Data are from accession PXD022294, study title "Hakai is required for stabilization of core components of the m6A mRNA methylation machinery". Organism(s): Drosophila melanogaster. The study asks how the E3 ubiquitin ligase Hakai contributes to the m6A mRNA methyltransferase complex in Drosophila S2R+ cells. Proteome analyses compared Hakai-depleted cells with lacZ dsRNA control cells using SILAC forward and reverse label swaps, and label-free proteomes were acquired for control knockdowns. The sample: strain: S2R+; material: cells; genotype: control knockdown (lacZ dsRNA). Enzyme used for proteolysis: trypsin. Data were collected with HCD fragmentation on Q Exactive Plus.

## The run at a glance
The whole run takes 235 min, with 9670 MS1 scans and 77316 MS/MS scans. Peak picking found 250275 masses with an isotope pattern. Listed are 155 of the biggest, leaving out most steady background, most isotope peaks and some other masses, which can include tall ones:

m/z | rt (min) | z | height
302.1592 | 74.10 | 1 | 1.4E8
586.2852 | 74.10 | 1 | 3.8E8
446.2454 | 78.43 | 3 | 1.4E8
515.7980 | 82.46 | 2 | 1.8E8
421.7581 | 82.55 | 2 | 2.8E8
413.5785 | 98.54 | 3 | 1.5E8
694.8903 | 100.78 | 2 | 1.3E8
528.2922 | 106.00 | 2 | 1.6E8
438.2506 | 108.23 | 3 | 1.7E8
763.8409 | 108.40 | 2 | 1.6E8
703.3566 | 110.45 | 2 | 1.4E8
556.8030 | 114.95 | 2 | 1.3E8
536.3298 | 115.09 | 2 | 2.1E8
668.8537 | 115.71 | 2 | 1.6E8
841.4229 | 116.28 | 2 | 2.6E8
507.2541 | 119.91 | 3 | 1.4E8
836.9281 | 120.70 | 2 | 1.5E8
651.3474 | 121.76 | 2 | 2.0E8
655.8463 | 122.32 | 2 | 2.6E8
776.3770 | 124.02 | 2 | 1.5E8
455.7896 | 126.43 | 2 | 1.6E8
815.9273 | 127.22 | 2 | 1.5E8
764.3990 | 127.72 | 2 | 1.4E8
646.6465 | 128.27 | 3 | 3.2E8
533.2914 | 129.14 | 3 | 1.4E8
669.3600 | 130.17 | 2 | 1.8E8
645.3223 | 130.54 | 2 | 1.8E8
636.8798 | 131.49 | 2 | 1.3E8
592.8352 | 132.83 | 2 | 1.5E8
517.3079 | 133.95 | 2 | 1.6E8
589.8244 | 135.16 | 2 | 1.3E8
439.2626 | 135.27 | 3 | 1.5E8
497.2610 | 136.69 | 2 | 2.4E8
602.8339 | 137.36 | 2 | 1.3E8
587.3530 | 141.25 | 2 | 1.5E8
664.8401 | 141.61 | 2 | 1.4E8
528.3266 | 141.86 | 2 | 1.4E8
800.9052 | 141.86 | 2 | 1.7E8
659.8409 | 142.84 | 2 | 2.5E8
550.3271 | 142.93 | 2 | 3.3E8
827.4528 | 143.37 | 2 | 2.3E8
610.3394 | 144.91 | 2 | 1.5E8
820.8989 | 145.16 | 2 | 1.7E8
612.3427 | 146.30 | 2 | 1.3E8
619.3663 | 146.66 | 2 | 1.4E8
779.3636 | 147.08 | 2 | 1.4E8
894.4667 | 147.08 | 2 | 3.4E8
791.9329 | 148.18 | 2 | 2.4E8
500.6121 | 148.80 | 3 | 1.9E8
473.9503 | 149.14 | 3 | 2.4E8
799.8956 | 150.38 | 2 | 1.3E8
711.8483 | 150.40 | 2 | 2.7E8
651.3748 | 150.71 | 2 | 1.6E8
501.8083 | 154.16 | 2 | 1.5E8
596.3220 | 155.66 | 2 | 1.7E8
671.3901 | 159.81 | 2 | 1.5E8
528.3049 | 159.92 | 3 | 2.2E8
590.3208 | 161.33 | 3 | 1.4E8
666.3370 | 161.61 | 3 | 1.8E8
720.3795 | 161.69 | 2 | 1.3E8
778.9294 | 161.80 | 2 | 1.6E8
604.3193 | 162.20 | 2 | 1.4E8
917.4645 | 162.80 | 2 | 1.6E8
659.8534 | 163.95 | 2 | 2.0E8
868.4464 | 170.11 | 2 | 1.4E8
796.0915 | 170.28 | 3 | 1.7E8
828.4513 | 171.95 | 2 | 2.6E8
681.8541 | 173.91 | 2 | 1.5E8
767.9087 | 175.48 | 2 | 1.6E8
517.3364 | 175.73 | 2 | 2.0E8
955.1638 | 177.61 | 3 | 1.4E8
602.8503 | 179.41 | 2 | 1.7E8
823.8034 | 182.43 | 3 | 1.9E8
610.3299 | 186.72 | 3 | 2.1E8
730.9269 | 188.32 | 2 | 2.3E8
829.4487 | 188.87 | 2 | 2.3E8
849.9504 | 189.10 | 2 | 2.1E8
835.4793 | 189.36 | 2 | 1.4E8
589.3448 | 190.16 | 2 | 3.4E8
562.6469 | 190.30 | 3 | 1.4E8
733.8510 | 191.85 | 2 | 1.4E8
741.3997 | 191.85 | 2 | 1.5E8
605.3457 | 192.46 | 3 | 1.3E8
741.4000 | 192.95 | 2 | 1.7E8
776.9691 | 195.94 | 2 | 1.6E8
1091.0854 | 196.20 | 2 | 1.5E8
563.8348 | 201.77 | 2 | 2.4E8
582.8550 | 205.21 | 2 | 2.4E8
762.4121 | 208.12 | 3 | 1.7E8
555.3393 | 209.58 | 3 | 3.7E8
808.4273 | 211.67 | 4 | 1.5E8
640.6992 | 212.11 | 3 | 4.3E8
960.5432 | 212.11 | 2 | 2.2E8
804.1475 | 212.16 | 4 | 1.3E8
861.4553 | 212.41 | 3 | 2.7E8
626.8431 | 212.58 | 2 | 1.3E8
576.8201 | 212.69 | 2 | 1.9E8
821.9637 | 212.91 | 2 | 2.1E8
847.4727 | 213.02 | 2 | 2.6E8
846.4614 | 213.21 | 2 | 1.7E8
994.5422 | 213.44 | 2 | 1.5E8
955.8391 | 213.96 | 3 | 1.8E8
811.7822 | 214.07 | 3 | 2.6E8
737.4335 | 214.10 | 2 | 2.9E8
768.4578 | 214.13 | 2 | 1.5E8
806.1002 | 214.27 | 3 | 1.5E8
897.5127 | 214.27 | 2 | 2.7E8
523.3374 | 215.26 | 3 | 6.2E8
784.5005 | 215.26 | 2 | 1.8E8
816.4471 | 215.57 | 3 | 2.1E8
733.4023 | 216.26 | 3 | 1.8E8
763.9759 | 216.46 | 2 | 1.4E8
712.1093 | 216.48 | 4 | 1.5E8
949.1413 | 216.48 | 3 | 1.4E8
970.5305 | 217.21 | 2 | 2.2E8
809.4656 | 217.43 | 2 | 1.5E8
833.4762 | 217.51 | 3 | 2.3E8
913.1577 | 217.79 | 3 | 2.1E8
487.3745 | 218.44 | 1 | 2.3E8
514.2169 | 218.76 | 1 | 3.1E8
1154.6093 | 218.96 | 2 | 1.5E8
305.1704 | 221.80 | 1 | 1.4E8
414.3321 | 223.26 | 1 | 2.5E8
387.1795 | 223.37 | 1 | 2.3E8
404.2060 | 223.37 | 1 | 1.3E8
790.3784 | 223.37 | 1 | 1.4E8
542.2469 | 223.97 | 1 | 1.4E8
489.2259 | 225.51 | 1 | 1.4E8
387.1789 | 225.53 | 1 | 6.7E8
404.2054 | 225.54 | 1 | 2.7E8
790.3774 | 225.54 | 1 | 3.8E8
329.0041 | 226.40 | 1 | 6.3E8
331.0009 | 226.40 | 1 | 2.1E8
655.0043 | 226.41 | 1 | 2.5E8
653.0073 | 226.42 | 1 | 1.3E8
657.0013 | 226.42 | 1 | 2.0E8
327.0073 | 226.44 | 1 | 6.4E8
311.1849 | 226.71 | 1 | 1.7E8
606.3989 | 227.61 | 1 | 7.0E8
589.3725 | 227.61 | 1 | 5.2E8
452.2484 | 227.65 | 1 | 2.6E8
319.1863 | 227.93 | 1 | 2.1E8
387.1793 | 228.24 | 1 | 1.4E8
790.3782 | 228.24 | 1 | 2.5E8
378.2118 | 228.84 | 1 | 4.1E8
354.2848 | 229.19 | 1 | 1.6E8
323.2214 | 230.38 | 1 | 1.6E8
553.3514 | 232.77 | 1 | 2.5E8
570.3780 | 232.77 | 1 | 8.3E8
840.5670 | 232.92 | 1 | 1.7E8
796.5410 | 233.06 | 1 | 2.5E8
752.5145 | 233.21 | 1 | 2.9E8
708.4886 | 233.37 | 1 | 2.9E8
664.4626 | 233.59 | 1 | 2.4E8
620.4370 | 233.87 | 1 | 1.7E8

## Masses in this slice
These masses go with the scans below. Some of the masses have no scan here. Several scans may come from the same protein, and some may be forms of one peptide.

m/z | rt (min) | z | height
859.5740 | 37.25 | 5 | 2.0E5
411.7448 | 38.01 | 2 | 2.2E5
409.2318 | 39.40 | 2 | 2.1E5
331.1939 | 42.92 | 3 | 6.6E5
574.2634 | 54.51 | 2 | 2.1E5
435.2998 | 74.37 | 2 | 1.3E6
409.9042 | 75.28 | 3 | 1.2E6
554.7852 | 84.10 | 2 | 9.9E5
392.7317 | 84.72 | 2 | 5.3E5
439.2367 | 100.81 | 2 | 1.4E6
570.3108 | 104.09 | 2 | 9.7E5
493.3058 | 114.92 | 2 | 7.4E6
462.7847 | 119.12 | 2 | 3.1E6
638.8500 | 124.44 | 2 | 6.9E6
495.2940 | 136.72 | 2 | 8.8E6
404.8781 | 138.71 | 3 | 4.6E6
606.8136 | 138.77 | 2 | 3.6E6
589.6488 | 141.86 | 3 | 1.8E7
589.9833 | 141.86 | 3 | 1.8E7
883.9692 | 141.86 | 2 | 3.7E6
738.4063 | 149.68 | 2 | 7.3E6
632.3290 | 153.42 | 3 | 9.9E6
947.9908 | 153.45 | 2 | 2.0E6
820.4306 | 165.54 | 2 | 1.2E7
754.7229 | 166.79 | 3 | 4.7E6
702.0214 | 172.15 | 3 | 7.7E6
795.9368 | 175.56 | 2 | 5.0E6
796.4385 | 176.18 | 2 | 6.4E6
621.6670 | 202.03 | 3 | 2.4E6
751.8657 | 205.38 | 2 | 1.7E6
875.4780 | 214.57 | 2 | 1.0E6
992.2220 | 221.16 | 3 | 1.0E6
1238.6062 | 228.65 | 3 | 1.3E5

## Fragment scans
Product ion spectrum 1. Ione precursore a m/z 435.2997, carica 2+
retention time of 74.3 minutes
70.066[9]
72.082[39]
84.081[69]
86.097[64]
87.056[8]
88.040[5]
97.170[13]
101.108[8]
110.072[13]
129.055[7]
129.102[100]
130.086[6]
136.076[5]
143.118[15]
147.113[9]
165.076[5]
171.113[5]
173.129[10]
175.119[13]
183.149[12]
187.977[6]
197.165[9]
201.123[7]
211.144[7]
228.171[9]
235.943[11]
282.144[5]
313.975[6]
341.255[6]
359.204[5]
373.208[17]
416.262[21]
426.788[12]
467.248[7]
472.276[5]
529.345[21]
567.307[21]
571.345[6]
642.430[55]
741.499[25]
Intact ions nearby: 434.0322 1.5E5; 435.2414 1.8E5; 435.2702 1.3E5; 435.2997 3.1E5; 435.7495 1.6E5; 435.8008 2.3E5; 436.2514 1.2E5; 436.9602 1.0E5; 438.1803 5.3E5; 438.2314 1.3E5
Assignments:
175.119 → y1
416.262 → y4
529.345 → y5
642.430 → y6
741.499 → y7
228.171 → b2
341.255 → b3
211.144 → b2-17
101.108 → a1
426.788 → prec-17^2
143.118 → int IG-28
171.113 → int IG
72.082 → immonium V
84.081 → immonium K-17
86.097 → immonium L/I
Plausible peptides: {"KVIIGLAR": "very high"}

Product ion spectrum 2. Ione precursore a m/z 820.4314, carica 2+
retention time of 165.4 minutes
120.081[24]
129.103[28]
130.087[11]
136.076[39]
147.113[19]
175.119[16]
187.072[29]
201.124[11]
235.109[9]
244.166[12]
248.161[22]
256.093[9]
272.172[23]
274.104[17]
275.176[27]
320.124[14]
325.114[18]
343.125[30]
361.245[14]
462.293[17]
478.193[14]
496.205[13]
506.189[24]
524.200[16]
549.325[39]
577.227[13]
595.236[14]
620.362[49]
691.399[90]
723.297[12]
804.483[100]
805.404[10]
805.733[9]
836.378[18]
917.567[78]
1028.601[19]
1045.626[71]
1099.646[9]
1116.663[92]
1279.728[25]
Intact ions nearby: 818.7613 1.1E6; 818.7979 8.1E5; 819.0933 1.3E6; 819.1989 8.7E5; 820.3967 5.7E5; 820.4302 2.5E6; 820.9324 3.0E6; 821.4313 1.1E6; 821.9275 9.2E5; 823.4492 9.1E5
Assignments:
147.113 → y1
248.161 → y2
361.245 → y3
462.293 → y4
549.325 → y5
620.362 → y6
691.399 → y7
804.483 → y8
917.567 → y9
1045.626 → y10
1116.663 → y11
1279.728 → y12
187.072 → b2
274.104 → b3
524.200 → b5
595.236 → b6
723.297 → b7
836.378 → b8
129.103 → y1-18
130.087 → y1-17
1028.601 → y10-17
1099.646 → y11-17
256.093 → b3-18
343.125 → b4-18
506.189 → b5-18
577.227 → b6-18
496.205 → a5
235.109 → int YA
136.076 → immonium Y
Plausible peptides: {"ADSSYAQLLAASTLTK": "very high"}

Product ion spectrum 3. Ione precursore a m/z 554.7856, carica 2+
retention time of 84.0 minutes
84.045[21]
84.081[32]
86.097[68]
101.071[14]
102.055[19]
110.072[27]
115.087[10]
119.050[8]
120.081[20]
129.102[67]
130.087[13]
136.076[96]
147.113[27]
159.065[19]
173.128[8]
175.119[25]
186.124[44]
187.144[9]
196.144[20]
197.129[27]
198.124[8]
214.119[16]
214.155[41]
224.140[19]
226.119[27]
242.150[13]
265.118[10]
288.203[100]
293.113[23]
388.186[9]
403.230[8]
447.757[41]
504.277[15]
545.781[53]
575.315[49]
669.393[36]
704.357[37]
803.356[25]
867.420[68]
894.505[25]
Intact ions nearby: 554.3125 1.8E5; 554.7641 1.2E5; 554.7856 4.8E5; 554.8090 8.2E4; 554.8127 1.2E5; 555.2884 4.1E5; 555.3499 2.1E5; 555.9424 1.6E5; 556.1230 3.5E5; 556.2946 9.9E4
Assignments:
175.119 → y1
288.203 → y2
403.230 → y3
504.277 → y4
575.315 → y5
704.357 → y6
867.420 → y7
242.150 → b2
224.140 → b2-18
388.186 → b3-17
803.356 → b7-18
101.071 → a1
214.155 → a2
545.781 → prec-18^2
265.118 → int YE-28
293.113 → int YE
84.045 → immonium E-18
86.097 → immonium L/I
102.055 → immonium E
136.076 → immonium Y
Plausible peptides: {"QLYEATDIR": "very high"}

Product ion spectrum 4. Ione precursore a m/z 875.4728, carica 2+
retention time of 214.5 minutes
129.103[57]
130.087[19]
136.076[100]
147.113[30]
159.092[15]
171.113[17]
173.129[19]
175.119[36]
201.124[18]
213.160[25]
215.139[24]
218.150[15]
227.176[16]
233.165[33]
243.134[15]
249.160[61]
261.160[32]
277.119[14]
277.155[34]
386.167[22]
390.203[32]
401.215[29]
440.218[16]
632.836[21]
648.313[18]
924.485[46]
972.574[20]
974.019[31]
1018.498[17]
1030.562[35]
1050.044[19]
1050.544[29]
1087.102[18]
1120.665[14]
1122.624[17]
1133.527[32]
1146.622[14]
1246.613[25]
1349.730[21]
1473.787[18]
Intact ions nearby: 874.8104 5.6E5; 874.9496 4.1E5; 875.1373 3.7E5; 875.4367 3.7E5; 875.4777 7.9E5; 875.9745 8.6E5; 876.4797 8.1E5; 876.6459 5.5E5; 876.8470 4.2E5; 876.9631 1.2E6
Assignments:
147.113 → y1
218.150 → y2
972.574 → y9
1473.787 → y14
277.155 → b2
129.103 → y1-18
130.087 → y1-17
201.124 → y2-17
249.160 → a2
136.076 → immonium Y
Plausible peptides: {"LYGDDTLDSVLNIIAK": "high"}
Probably mixed in: LFELLDQEIYYFR (2+), giving y1 175.119, b2 261.160, b3 390.203, y4 648.313, y7 1018.498, y8 1133.527, y9 1246.613

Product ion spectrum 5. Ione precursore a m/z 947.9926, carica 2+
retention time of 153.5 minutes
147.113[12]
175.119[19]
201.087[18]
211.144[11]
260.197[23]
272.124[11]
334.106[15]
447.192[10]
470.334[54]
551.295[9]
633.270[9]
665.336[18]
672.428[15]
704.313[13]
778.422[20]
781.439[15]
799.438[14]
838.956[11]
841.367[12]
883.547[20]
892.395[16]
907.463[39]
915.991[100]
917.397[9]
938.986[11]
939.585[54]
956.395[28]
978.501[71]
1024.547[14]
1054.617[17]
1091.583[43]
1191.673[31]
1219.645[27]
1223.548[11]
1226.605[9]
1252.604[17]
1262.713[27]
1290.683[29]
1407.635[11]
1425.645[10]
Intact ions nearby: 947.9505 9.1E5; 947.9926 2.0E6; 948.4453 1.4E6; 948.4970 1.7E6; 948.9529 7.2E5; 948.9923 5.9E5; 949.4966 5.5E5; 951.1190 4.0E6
Assignments:
147.113 → y1
260.197 → y2
470.334 → y4
672.428 → y6
939.585 → y9
1054.617 → y10
1191.673 → y11
1262.713 → y12
781.439 → y14^2
838.956 → y15^2
334.106 → b3
447.192 → b4
633.270 → b5
704.313 → b6
841.367 → b7
956.395 → b8
1223.548 → b11
1425.645 → b13
892.395 → b8-64
1407.635 → b13-18
915.991 → prec-64^2
938.986 → prec-18^2
211.144 → int PI
Plausible peptides: {"AM[+15.9949]DLWAHDPAVTTPILK": "very high"}

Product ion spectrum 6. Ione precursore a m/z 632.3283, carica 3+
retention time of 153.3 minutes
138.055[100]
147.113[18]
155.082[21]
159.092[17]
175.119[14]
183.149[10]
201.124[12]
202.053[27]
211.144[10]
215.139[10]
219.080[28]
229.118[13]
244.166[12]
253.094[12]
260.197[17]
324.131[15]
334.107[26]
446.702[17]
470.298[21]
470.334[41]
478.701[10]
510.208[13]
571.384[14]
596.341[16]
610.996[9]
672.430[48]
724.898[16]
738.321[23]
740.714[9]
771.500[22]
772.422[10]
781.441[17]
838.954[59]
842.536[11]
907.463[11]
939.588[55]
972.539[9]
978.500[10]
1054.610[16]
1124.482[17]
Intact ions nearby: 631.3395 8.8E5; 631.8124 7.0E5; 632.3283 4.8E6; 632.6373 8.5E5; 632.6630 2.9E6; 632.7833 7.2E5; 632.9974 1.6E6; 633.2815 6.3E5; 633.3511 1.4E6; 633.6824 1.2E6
Same neutral mass as scan 5, at another charge and at about the same time. Recurring here: that scan's y1, y2, y4, y6, y9, y10, y14^2 and y15^2.
Assignments:
147.113 → y1
260.197 → y2
470.334 → y4
571.384 → y5
672.430 → y6
771.500 → y7
842.536 → y8
939.588 → y9
470.298 → y9^2
1054.610 → y10
596.341 → y11^2
724.898 → y13^2
781.441 → y14^2
838.954 → y15^2
219.080 → b2
334.107 → b3
478.701 → b8^2
1124.482 → b10
155.082 → b2-64
610.996 → prec-64^3
183.149 → int PI-28
201.124 → int VT
211.144 → int PI
229.118 → int DL
253.094 → int HD
324.131 → int AHD
510.208 → int WAHD
159.092 → immonium W
Plausible peptides: {"AM[+15.9949]DLWAHDPAVTTPILK": "very high"}

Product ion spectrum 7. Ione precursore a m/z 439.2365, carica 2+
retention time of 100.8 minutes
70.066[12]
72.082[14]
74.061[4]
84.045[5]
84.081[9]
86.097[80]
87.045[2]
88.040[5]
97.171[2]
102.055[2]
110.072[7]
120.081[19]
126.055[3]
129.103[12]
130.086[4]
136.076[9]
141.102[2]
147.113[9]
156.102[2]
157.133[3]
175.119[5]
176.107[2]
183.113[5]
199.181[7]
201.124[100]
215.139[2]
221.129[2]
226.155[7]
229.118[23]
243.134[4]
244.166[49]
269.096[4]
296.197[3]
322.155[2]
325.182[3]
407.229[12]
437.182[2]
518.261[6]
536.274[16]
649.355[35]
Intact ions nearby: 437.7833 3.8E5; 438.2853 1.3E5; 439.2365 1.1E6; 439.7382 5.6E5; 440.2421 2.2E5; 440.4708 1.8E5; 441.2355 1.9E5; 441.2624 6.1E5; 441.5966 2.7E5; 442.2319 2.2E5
Assignments:
147.113 → y1
244.166 → y2
407.229 → y3
536.274 → y4
649.355 → y5
325.182 → y5^2
229.118 → b2
129.103 → y1-18
130.086 → y1-17
226.155 → y2-18
518.261 → y4-18
88.040 → a1
201.124 → a2
215.139 → int IE-28
243.134 → int IE
70.066 → immonium P
84.045 → immonium E-18
84.081 → immonium K-17
86.097 → immonium L/I
102.055 → immonium E
136.076 → immonium Y
Plausible peptides: {"DLIEYPK": "very high"}

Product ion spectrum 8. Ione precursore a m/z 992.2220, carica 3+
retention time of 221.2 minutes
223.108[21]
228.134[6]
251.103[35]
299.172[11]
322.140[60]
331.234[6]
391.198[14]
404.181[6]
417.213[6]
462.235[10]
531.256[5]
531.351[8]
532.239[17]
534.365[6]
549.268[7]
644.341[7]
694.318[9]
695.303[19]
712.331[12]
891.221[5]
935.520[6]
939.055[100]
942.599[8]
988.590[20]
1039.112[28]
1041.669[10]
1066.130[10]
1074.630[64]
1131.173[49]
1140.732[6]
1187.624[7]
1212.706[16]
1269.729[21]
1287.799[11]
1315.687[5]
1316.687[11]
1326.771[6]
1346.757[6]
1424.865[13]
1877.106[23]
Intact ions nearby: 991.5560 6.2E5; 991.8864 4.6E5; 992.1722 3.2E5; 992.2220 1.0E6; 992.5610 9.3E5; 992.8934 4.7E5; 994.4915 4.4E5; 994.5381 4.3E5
Assignments:
331.234 → y3
531.351 → y5
942.599 → y9
1041.669 → y10
1140.732 → y11
1287.799 → y12
1424.865 → y13
1877.106 → y17
939.055 → y17^2
988.590 → y18^2
1039.112 → y19^2
1074.630 → y20^2
1131.173 → y21^2
1212.706 → y22^2
1269.729 → y23^2
251.103 → b2
322.140 → b3
549.268 → b5
712.331 → b6
417.213 → b4-18
531.256 → b5-18
532.239 → b5-17
694.318 → b6-18
695.303 → b6-17
223.108 → a2
228.134 → int LN
299.172 → int ALN
391.198 → int LNY
462.235 → int YALN
Plausible peptides: {"SYALNYLATVPNLQHFVVQALVSLLAK selected as M+2": "high"}

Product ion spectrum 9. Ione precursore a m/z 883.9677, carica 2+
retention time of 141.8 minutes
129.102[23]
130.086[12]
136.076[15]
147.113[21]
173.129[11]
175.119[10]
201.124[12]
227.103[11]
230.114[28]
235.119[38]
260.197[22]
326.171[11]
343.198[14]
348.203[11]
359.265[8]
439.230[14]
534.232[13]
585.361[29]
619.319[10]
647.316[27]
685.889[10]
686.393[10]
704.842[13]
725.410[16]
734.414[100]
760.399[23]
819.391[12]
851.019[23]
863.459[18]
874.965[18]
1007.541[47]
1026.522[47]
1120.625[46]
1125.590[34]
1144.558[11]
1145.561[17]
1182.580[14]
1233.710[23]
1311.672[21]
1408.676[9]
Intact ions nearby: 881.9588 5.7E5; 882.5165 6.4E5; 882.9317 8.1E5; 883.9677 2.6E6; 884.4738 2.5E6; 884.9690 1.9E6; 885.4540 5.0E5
Assignments:
147.113 → y1
260.197 → y2
359.265 → y3
585.361 → y5
1007.541 → y9
1120.625 → y10
1233.710 → y11
685.889 → y12^2
734.414 → y13^2
534.232 → b5
647.316 → b6
760.399 → b7
1182.580 → b11
1408.676 → b13
704.842 → b13^2
129.102 → y1-18
130.086 → y1-17
725.410 → y13-18^2
619.319 → a6
874.965 → prec-18^2
227.103 → int PE
235.119 → int PH
326.171 → int PEV
348.203 → int PHL
136.076 → immonium Y
686.393 → y12^2+i
Plausible peptides: {"SPDPHLLGTYTPEVIK": "very high"}
Probably mixed in: TVAGGAWVYSTTAAASVR (2+), giving y1 175.119, b2 201.124, y9 863.459, y10 1026.522, y11 1125.590, y12 1311.672

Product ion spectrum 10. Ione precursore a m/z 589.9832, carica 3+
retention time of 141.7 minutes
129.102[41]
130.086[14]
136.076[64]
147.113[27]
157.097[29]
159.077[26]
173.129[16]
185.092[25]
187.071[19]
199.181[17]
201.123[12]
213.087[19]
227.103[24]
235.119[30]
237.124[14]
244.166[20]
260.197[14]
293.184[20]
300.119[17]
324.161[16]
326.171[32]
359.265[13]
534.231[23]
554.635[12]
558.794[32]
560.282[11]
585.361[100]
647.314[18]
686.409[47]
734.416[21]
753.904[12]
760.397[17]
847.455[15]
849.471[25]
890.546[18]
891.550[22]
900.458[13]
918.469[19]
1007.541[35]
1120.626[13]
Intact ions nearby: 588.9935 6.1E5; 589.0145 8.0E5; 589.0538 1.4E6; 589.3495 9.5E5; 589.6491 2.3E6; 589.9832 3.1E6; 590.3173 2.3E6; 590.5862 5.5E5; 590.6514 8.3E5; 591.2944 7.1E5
Assignments:
147.113 → y1
260.197 → y2
359.265 → y3
585.361 → y5
293.184 → y5^2
686.409 → y6
849.471 → y7
1007.541 → y9
1120.626 → y10
734.416 → y13^2
185.092 → b2
300.119 → b3
534.231 → b5
647.314 → b6
324.161 → b6^2
760.397 → b7
918.469 → b9
129.102 → y1-18
130.086 → y1-17
900.458 → b9-18
157.097 → a2
159.077 → int GT
213.087 → int PD
227.103 → int PE
235.119 → int PH
326.171 → int PEV
560.282 → int PDPHL
136.076 → immonium Y
Plausible peptides: {"SPDPHLLGTYTPEVIK selected as M+1": "very high"}

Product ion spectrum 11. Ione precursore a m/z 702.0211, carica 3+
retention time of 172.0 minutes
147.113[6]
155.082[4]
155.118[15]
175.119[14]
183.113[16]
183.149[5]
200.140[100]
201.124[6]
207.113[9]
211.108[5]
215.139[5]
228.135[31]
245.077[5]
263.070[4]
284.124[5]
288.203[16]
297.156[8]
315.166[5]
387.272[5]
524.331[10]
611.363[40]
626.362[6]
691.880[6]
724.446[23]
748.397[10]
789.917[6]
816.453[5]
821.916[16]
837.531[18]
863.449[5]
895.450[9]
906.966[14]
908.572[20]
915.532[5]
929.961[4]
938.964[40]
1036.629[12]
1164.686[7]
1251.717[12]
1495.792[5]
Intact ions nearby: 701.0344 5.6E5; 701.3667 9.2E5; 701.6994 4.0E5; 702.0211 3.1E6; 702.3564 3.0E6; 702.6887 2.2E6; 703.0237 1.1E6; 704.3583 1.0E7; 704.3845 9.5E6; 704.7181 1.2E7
Assignments:
175.119 → y1
288.203 → y2
387.272 → y3
524.331 → y4
611.363 → y5
724.446 → y6
837.531 → y7
908.572 → y8
1036.629 → y9
1164.686 → y10
1251.717 → y11
626.362 → y11^2
1495.792 → y13
748.397 → y13^2
821.916 → y14^2
895.450 → y15^2
938.964 → y16^2
228.135 → b2
315.166 → b3
789.917 → y14-64^2
863.449 → y15-64^2
906.966 → y16-64^2
929.961 → y16-18^2
211.108 → b2-17
297.156 → b3-18
200.140 → a2
183.113 → int IS-18
201.124 → int IS
245.077 → int DE
263.070 → int M[+15.9949]D
Plausible peptides: {"NISFM[+15.9949]DESQQALISHVLR": "very high"}

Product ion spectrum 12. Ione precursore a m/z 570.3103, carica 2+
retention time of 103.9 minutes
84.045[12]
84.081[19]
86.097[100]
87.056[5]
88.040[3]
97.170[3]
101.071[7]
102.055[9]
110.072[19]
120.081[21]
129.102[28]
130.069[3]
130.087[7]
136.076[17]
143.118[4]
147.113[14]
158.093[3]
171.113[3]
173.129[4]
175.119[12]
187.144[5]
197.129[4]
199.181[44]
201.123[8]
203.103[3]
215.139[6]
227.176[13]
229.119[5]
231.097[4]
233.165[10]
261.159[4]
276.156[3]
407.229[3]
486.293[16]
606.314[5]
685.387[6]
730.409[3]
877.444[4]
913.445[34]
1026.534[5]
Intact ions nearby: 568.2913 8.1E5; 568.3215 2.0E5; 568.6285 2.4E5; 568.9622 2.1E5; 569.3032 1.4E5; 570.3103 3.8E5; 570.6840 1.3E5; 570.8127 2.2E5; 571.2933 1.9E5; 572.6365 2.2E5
Assignments:
147.113 → y1
276.156 → y2
486.293 → y4
685.387 → y6
913.445 → y7
1026.534 → y8
227.176 → b2
129.102 → y1-18
130.087 → y1-17
199.181 → a2
84.045 → immonium E-18
84.081 → immonium K-17
86.097 → immonium L/I
101.071 → immonium Q
102.055 → immonium E
Plausible peptides: {"IIC[+125.0477]AQPIEK": "very high"}

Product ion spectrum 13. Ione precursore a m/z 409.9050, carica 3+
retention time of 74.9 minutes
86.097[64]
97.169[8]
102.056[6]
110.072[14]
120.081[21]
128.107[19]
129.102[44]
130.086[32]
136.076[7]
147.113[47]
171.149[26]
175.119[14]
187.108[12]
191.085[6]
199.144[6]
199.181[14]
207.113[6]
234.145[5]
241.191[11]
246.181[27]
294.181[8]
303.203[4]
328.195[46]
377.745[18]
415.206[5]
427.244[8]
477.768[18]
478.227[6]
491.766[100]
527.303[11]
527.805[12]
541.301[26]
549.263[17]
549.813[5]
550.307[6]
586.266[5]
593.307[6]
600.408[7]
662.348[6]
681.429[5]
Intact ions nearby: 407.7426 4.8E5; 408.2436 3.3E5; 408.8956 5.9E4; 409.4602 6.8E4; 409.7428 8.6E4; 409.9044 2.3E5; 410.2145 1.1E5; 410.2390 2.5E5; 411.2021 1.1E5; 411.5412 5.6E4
Assignments: -
Plausible peptides: unidentified

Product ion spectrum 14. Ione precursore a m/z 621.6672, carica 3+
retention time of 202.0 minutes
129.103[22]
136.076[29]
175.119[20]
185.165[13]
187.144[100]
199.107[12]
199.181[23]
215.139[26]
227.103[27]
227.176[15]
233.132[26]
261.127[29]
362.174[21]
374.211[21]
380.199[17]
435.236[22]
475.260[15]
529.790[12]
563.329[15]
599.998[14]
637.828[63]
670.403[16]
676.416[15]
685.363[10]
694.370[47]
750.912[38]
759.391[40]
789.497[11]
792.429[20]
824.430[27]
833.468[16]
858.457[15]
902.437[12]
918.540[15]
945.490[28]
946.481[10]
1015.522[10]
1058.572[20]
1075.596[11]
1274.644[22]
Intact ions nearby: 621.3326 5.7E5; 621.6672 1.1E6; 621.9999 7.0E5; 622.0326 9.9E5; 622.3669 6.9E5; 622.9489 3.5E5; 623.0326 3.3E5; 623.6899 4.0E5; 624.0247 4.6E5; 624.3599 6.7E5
Assignments:
175.119 → y1
759.391 → y6
380.199 → y6^2
858.457 → y7
945.490 → y8
1058.572 → y9
529.790 → y9^2
1274.644 → y11
637.828 → y11^2
750.912 → y13^2
824.430 → y14^2
215.139 → b2
362.174 → b3
475.260 → b4
694.370 → b12^2
792.429 → y14-64^2
685.363 → b12-18^2
187.144 → a2
599.998 → prec-64^3
199.181 → int LL-28
227.176 → int LL
233.132 → int LM[+15.9949]-28
261.127 → int LM[+15.9949]
374.211 → int LM[+15.9949]L
Plausible peptides: {"TLM[+15.9949]LLSELSVHFNSVR selected as M+1": "very high"}

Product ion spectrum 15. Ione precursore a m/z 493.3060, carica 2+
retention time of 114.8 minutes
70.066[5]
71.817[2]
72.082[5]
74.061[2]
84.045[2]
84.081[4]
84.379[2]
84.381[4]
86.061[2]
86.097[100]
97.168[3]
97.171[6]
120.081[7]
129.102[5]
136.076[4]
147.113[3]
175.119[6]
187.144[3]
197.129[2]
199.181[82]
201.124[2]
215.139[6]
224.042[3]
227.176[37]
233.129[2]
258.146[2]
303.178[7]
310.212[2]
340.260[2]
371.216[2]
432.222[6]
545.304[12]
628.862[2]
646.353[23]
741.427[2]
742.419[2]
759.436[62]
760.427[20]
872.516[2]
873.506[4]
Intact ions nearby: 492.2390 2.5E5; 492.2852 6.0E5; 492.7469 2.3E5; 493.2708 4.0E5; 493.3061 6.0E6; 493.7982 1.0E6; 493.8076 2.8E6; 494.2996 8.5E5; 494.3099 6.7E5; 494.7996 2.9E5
Assignments:
175.119 → y1
303.178 → y2
432.222 → y3
545.304 → y4
646.353 → y5
759.436 → y6
872.516 → y7
227.176 → b2
340.260 → b3
741.427 → y6-18
371.216 → y6-18^2
199.181 → a2
187.144 → int LT-28
197.129 → int LT-18
215.139 → int LT
74.061 → immonium T
84.045 → immonium E-18
86.097 → immonium L/I
Plausible peptides: {"LILTIEQR": "very high"}

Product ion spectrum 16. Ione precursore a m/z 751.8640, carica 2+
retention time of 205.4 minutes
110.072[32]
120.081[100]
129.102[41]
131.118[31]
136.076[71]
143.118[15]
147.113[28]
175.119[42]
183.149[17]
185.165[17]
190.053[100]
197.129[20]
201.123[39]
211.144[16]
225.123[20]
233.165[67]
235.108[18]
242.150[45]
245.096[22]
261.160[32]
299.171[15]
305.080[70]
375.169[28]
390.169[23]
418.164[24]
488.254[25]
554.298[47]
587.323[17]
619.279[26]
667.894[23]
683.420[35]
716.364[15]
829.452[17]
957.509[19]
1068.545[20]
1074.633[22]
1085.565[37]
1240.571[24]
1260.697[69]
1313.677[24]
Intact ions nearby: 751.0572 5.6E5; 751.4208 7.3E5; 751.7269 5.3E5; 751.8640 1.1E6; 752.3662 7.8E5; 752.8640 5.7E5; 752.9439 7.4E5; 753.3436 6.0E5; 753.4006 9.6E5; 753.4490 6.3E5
Assignments:
147.113 → y1
375.169 → y2
488.254 → y3
587.323 → y4
716.364 → y5
829.452 → y6
957.509 → y7
1085.565 → y8
1313.677 → y10
190.053 → b1
305.080 → b2
418.164 → b3
129.102 → y1-18
1068.545 → y8-17
390.169 → a3
Plausible peptides: {"[+42.0106]-M[+15.9949]DIQQLEVLC[+125.0477]K": "very high"}

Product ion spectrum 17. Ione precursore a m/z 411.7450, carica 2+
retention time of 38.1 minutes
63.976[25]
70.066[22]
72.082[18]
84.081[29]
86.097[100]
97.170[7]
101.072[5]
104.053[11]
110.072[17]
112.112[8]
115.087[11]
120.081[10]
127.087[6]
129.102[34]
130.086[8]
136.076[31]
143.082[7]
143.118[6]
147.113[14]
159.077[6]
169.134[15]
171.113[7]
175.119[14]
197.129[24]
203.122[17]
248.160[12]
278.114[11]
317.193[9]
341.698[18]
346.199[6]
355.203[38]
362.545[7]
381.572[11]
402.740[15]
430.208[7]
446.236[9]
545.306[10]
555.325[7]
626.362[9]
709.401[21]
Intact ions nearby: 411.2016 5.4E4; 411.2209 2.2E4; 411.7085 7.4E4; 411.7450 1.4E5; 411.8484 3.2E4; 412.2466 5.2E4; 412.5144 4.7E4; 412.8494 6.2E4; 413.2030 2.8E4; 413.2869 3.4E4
Assignments: -
Plausible peptides: no confident match

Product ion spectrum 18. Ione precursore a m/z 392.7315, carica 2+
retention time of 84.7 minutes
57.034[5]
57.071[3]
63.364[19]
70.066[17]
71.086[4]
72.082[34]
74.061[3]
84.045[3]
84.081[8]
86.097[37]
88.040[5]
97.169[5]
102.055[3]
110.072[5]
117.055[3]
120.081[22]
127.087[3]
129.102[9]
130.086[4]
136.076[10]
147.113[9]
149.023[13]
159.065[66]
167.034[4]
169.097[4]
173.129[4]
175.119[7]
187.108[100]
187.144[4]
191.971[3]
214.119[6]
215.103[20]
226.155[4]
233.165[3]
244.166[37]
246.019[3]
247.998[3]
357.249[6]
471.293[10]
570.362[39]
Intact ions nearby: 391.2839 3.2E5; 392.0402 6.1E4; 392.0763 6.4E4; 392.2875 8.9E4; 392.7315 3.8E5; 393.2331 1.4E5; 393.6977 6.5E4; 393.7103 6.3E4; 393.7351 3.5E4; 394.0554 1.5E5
Assignments:
147.113 → y1
244.166 → y2
357.249 → y3
471.293 → y4
570.362 → y5
215.103 → b2
129.102 → y1-18
130.086 → y1-17
226.155 → y2-18
88.040 → a1
187.108 → a2
214.119 → int VN
70.066 → immonium P
72.082 → immonium V
84.081 → immonium K-17
86.097 → immonium L/I
Plausible peptides: {"DVVNLPK": "very high"}

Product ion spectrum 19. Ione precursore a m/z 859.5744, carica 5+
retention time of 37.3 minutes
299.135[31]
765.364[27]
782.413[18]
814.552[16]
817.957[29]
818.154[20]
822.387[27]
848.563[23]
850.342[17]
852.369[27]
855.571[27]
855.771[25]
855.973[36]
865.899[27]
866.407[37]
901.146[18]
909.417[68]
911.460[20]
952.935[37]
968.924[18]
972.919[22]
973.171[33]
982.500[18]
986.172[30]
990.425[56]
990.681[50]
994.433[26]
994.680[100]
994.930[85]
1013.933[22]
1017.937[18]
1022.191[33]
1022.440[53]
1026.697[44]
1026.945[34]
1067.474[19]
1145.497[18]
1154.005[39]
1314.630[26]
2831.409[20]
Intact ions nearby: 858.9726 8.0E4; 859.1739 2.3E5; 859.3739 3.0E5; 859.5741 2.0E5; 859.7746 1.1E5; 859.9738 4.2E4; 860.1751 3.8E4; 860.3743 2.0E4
Assignments: -
Plausible peptides: not identified

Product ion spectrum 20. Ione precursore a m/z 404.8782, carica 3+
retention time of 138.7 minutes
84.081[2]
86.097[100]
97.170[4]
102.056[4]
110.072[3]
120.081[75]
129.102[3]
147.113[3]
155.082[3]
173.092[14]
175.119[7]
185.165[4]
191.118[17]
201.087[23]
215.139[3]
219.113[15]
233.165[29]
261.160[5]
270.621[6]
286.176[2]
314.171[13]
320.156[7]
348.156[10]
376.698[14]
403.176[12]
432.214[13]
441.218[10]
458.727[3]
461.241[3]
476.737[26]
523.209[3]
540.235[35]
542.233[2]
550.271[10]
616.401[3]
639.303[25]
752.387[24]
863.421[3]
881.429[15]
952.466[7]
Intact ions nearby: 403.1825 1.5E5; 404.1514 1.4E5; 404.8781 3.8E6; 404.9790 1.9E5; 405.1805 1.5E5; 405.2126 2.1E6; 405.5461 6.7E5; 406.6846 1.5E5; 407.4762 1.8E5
Assignments:
175.119 → y1
403.176 → y2
540.235 → y3
270.621 → y3^2
639.303 → y4
320.156 → y4^2
752.387 → y5
376.698 → y5^2
881.429 → y6
441.218 → y6^2
952.466 → y7
476.737 → y7^2
550.271 → y8^2
261.160 → b2
461.241 → b4
523.209 → y3-17
863.421 → y6-18
432.214 → y6-18^2
233.165 → a2
173.092 → int AE-28
191.118 → int FA-28
201.087 → int AE
219.113 → int FA
314.171 → int AEL
348.156 → int FAE
86.097 → immonium L/I
102.056 → immonium E
110.072 → immonium H
120.081 → immonium F
Plausible peptides: {"LFAELVHC[+125.0477]R": "very high"}

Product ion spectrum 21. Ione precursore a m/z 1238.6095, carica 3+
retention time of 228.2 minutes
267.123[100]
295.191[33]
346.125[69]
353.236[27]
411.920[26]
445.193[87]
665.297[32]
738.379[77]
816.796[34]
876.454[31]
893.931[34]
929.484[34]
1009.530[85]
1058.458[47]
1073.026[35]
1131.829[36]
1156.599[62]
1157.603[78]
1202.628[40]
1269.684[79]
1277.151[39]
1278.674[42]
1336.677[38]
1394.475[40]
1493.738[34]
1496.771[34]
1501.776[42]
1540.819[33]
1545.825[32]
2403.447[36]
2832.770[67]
Assignments: -
Plausible peptides: none found

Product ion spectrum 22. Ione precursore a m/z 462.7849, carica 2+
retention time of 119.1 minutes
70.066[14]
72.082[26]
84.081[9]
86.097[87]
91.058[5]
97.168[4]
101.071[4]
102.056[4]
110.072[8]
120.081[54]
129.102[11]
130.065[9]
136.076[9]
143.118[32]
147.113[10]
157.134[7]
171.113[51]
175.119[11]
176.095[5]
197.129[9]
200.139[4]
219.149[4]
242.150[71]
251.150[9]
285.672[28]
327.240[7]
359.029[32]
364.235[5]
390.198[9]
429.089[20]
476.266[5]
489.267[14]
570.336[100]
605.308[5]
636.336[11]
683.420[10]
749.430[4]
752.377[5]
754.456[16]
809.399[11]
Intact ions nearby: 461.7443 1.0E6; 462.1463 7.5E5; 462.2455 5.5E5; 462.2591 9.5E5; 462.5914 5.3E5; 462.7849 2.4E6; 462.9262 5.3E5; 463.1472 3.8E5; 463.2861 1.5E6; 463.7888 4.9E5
Assignments:
175.119 → y1
570.336 → y5
285.672 → y5^2
683.420 → y6
754.456 → y7
171.113 → b2
242.150 → b3
143.118 → a2
70.066 → immonium P
86.097 → immonium L/I
Plausible peptides: {"GLALPLNAR": "very high"}
Probably mixed in: LHLLGSGAFVNEK (3+), giving y1 147.113, b2 251.150, b3 364.235, y3 390.198, y4 489.267, y5 636.336, b8 749.430

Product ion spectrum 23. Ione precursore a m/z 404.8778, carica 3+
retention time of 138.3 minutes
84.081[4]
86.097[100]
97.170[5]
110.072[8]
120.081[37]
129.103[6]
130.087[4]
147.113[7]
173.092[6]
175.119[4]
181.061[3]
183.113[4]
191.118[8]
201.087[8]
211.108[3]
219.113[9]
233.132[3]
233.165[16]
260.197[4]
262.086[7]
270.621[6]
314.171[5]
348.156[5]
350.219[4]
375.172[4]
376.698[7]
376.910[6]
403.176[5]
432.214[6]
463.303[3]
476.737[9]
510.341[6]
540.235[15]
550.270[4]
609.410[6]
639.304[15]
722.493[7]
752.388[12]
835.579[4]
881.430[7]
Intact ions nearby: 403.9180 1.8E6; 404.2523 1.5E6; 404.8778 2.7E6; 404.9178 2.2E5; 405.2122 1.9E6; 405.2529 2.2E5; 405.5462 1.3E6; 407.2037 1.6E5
The same precursor as scan 20 and at about the same time. Recurring here: that scan's y3, y3^2, y4, y5, y5^2, y6, y7^2 and y8^2.
Assignments:
175.119 → y1
403.176 → y2
540.235 → y3
270.621 → y3^2
639.304 → y4
752.388 → y5
376.698 → y5^2
881.430 → y6
476.737 → y7^2
550.270 → y8^2
432.214 → y6-18^2
233.165 → a2
173.092 → int AE-28
191.118 → int FA-28
201.087 → int AE
219.113 → int FA
314.171 → int AEL
348.156 → int FAE
350.219 → int LVH
86.097 → immonium L/I
110.072 → immonium H
120.081 → immonium F
Plausible peptides: {"LFAELVHC[+125.0477]R": "very high"}
Probably mixed in: LNM[+15.9949]ILVHILK (3+), giving y1 147.113, y2 260.197, b3 375.172, y4 510.341, y5 609.410, y6 722.493, y7 835.579

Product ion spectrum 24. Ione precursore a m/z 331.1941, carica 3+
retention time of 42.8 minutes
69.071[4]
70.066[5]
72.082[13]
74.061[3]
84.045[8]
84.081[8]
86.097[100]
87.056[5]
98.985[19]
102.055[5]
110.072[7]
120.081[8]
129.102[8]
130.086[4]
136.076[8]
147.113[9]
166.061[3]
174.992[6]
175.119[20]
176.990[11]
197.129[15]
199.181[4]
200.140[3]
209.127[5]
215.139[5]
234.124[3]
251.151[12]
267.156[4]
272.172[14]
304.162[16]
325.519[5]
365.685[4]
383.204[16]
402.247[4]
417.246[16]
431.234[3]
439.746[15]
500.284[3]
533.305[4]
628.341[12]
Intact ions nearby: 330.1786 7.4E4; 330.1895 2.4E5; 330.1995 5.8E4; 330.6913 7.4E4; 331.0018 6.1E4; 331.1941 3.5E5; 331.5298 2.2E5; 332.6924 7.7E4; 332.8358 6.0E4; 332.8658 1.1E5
Assignments:
175.119 → y1
272.172 → y2
500.284 → y4
628.341 → y5
383.204 → y6^2
439.746 → y7^2
431.234 → y7-17^2
199.181 → a2
325.519 → prec-17^3
197.129 → int VP
251.151 → int LH
70.066 → immonium P
72.082 → immonium V
84.045 → immonium E-18
86.097 → immonium L/I
102.055 → immonium E
110.072 → immonium H
Plausible peptides: {"ILHQEVPR": "very high"}

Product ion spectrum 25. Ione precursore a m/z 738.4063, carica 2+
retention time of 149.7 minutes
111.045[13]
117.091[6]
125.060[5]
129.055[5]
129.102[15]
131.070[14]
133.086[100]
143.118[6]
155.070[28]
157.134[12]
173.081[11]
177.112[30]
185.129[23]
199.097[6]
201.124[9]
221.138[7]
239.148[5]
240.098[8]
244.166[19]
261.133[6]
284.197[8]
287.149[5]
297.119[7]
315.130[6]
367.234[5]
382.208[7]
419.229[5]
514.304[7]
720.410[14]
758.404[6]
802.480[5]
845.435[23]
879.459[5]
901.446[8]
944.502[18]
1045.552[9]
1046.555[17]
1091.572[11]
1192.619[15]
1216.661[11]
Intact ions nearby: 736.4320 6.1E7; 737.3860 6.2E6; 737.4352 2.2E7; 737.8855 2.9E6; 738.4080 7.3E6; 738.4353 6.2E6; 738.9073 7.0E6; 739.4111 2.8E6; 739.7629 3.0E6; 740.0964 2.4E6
Assignments:
244.166 → y2
758.404 → y7
845.435 → y8
944.502 → y9
1091.572 → y10
1192.619 → y11
185.129 → b2
284.197 → b3
129.102 → y1-18
367.234 → b4-18
514.304 → b5-18
157.134 → a2
315.130 → int QDA
Plausible peptides: {"ALVTFVSSQDALPK": "very high"}

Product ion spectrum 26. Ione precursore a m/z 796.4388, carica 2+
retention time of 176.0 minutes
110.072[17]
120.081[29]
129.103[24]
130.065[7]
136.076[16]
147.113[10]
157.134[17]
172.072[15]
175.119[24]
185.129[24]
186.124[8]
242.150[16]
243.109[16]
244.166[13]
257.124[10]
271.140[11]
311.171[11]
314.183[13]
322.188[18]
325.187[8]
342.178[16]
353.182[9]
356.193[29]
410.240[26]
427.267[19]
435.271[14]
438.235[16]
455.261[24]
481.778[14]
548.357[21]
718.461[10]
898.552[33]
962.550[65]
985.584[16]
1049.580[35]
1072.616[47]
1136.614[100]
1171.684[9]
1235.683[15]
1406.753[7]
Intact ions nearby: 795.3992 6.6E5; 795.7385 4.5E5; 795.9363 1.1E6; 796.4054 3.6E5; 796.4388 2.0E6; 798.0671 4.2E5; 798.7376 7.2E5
Assignments:
175.119 → y1
322.188 → y2
435.271 → y3
548.357 → y4
718.461 → y6
962.550 → y8
481.778 → y8^2
1049.580 → y9
1136.614 → y10
1235.683 → y11
1406.753 → y13
185.129 → b2
242.150 → b3
356.193 → b4
455.261 → b5
898.552 → y8-64
985.584 → y9-64
1072.616 → y10-64
1171.684 → y11-64
438.235 → b5-17
157.134 → a2
427.267 → a5
172.072 → int GN
243.109 → int AGN
271.140 → int GNV
342.178 → int AGNV
120.081 → immonium F
Plausible peptides: {"LAGNVSSPM[+15.9949]GILLFR selected as M+1": "very high"}

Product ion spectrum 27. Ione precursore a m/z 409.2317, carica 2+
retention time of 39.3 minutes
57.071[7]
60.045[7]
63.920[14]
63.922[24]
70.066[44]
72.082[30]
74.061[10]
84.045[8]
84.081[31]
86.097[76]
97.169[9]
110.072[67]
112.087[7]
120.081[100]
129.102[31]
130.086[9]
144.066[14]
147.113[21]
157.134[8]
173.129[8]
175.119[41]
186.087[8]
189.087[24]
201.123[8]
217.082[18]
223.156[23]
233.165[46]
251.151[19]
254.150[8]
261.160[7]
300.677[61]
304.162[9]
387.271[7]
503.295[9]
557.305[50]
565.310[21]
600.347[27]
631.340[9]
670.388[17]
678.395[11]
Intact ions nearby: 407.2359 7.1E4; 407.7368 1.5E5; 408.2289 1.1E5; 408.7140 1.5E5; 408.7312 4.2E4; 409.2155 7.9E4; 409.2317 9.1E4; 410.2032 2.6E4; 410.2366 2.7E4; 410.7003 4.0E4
Assignments: -
Plausible peptides: none found

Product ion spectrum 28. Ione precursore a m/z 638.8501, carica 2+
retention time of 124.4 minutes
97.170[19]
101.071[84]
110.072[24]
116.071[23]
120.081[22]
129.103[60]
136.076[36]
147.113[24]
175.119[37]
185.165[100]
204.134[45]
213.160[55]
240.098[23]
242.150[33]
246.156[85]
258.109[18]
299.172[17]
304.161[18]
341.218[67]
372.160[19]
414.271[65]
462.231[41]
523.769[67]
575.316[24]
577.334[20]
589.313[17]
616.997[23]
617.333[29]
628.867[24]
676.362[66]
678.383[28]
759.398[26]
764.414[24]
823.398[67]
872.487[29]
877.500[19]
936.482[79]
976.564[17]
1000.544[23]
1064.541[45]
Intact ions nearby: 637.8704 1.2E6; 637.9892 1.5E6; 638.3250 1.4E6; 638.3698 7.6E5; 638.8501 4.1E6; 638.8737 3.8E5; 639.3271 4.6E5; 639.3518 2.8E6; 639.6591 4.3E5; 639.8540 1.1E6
Assignments:
175.119 → y1
246.156 → y2
462.231 → y4
575.316 → y5
676.362 → y6
823.398 → y7
936.482 → y8
1064.541 → y9
589.313 → y10^2
213.160 → b2
341.218 → b3
759.398 → y7-64
872.487 → y8-64
1000.544 → y9-64
523.769 → y9-18^2
185.165 → a2
242.150 → int LQ
101.071 → immonium Q
Plausible peptides: {"VLQLM[+15.9949]TLTDAR": "very high"}

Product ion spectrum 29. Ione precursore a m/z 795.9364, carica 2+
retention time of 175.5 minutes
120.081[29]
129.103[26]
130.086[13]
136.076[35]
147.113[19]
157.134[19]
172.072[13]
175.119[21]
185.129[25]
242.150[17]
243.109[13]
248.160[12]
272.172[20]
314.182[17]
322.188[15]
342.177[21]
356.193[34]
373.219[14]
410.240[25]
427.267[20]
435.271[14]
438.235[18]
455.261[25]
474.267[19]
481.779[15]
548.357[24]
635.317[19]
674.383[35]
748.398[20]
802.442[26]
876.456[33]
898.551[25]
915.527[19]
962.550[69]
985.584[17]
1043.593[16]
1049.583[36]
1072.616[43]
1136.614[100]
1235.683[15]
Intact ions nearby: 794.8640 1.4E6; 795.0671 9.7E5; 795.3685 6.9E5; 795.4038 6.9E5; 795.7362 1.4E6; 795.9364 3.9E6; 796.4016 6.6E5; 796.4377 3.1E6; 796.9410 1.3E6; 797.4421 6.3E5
Assignments:
175.119 → y1
322.188 → y2
435.271 → y3
548.357 → y4
962.550 → y8
481.779 → y8^2
1049.583 → y9
1136.614 → y10
1235.683 → y11
185.129 → b2
242.150 → b3
356.193 → b4
455.261 → b5
898.551 → y8-64
985.584 → y9-64
1072.616 → y10-64
438.235 → b5-17
157.134 → a2
427.267 → a5
172.072 → int GN
243.109 → int AGN
342.177 → int AGNV
120.081 → immonium F
Plausible peptides: {"LAGNVSSPM[+15.9949]GILLFR": "very high"}

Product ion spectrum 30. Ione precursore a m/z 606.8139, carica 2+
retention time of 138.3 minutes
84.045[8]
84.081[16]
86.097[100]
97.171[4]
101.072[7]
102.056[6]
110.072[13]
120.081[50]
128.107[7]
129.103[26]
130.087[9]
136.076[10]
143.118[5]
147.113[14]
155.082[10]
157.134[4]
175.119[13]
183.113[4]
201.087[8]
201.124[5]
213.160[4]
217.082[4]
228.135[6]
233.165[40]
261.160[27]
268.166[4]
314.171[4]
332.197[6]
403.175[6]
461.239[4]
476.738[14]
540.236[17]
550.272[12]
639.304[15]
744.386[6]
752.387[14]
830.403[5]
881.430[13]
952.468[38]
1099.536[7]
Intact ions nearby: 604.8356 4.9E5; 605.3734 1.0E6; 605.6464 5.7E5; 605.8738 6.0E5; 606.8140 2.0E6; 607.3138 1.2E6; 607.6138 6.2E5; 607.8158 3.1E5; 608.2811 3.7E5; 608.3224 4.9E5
Same neutral mass as scan 20, at another charge and at about the same time. Recurring here: scan 20's y2, y3, y4, y5, y6, y7, y7^2 and y8^2.
Assignments:
175.119 → y1
403.175 → y2
540.236 → y3
639.304 → y4
752.387 → y5
881.430 → y6
952.468 → y7
476.738 → y7^2
1099.536 → y8
550.272 → y8^2
261.160 → b2
332.197 → b3
461.239 → b4
233.165 → a2
201.087 → int AE
213.160 → int LV
314.171 → int AEL
84.045 → immonium E-18
86.097 → immonium L/I
102.056 → immonium E
110.072 → immonium H
120.081 → immonium F
Plausible peptides: {"LFAELVHC[+125.0477]R": "very high"}

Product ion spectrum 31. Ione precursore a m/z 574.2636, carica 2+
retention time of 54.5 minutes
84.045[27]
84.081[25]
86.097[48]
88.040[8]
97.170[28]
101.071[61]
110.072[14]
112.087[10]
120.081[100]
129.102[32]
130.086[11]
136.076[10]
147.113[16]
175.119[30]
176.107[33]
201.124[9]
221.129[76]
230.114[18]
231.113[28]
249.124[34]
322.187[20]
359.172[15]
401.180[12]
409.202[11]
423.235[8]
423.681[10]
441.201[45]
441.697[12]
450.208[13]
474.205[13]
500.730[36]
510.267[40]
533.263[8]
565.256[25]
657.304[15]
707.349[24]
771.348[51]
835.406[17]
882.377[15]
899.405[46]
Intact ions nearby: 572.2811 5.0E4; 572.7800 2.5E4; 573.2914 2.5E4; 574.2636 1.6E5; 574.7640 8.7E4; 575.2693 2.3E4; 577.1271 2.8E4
Assignments:
175.119 → y1
322.187 → y2
423.235 → y3
510.267 → y4
657.304 → y5
771.348 → y6
899.405 → y7
450.208 → y7^2
500.730 → y8^2
249.124 → b2
707.349 → y6-64
835.406 → y7-64
882.377 → y7-17
441.201 → y7-18^2
441.697 → y7-17^2
231.113 → b2-18
359.172 → b3-18
221.129 → a2
565.256 → prec-18^2
230.114 → int TQ
84.045 → immonium Q-17
101.071 → immonium Q
112.087 → immonium R-17
120.081 → immonium F
Plausible peptides: {"FTQNM[+15.9949]STFR": "very high"}

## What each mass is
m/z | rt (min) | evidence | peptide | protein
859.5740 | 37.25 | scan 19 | unknown | -
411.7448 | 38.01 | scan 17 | unknown | -
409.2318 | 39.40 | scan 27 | unknown | -
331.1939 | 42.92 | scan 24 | ILHQEVPR | Ranbp16
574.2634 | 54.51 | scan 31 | FTQNM[+15.9949]STFR | Ranbp16
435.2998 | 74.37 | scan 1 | KVIIGLAR | Ranbp16
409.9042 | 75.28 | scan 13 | unknown | -
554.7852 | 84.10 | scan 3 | QLYEATDIR | Ranbp16
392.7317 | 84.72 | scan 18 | DVVNLPK | Ranbp16
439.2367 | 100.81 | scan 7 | DLIEYPK | Ranbp16
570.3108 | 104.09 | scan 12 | IIC[+125.0477]AQPIEK | Ranbp16
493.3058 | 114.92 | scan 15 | LILTIEQR | Ranbp16
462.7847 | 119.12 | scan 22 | GLALPLNAR | Ranbp16
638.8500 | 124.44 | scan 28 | VLQLM[+15.9949]TLTDAR | Ranbp16
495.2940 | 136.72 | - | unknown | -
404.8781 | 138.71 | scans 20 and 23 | LFAELVHC[+125.0477]R | Ranbp16
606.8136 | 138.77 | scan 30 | LFAELVHC[+125.0477]R | Ranbp16
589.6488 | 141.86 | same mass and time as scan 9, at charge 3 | SPDPHLLGTYTPEVIK | Ranbp16
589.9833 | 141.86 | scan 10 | SPDPHLLGTYTPEVIK selected as M+1 | Ranbp16
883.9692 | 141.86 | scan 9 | SPDPHLLGTYTPEVIK | Ranbp16
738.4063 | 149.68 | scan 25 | ALVTFVSSQDALPK | Ranbp16
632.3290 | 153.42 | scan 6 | AM[+15.9949]DLWAHDPAVTTPILK | Ranbp16
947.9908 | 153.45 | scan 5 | AM[+15.9949]DLWAHDPAVTTPILK | Ranbp16
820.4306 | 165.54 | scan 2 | ADSSYAQLLAASTLTK | Ranbp16
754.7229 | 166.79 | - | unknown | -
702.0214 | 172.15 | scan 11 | NISFM[+15.9949]DESQQALISHVLR | Ranbp16
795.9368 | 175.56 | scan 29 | LAGNVSSPM[+15.9949]GILLFR | Ranbp16
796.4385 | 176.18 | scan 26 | LAGNVSSPM[+15.9949]GILLFR selected as M+1 | Ranbp16
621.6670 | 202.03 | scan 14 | TLM[+15.9949]LLSELSVHFNSVR selected as M+1 | Ranbp16
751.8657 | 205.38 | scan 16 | [+42.0106]-M[+15.9949]DIQQLEVLC[+125.0477]K | Ranbp16
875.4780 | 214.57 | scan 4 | LYGDDTLDSVLNIIAK | Ranbp16
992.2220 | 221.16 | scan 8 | SYALNYLATVPNLQHFVVQALVSLLAK selected as M+2 | Ranbp16
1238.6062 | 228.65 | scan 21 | unknown | -

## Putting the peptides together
- Scans 1, 2, 3, 4, 5, 6, 7, 8, 9, 10, 11, 12, 14, 15, 16, 18, 20, 22, 23, 24, 25, 26, 28, 29, 30 and 31: 21 peptides of Ran-binding protein 16 (Ranbp16, Q9GQN0). These scans cover residues 1-20, 28-41, 49-64, 79-105, 200-217, 392-407, 523-533, 608-623, 711-718, 722-730, 752-777, 781-795, 808-815, 849-879, 1021-1029, 1056-1064 and 1066-1072 of its 1098 residues.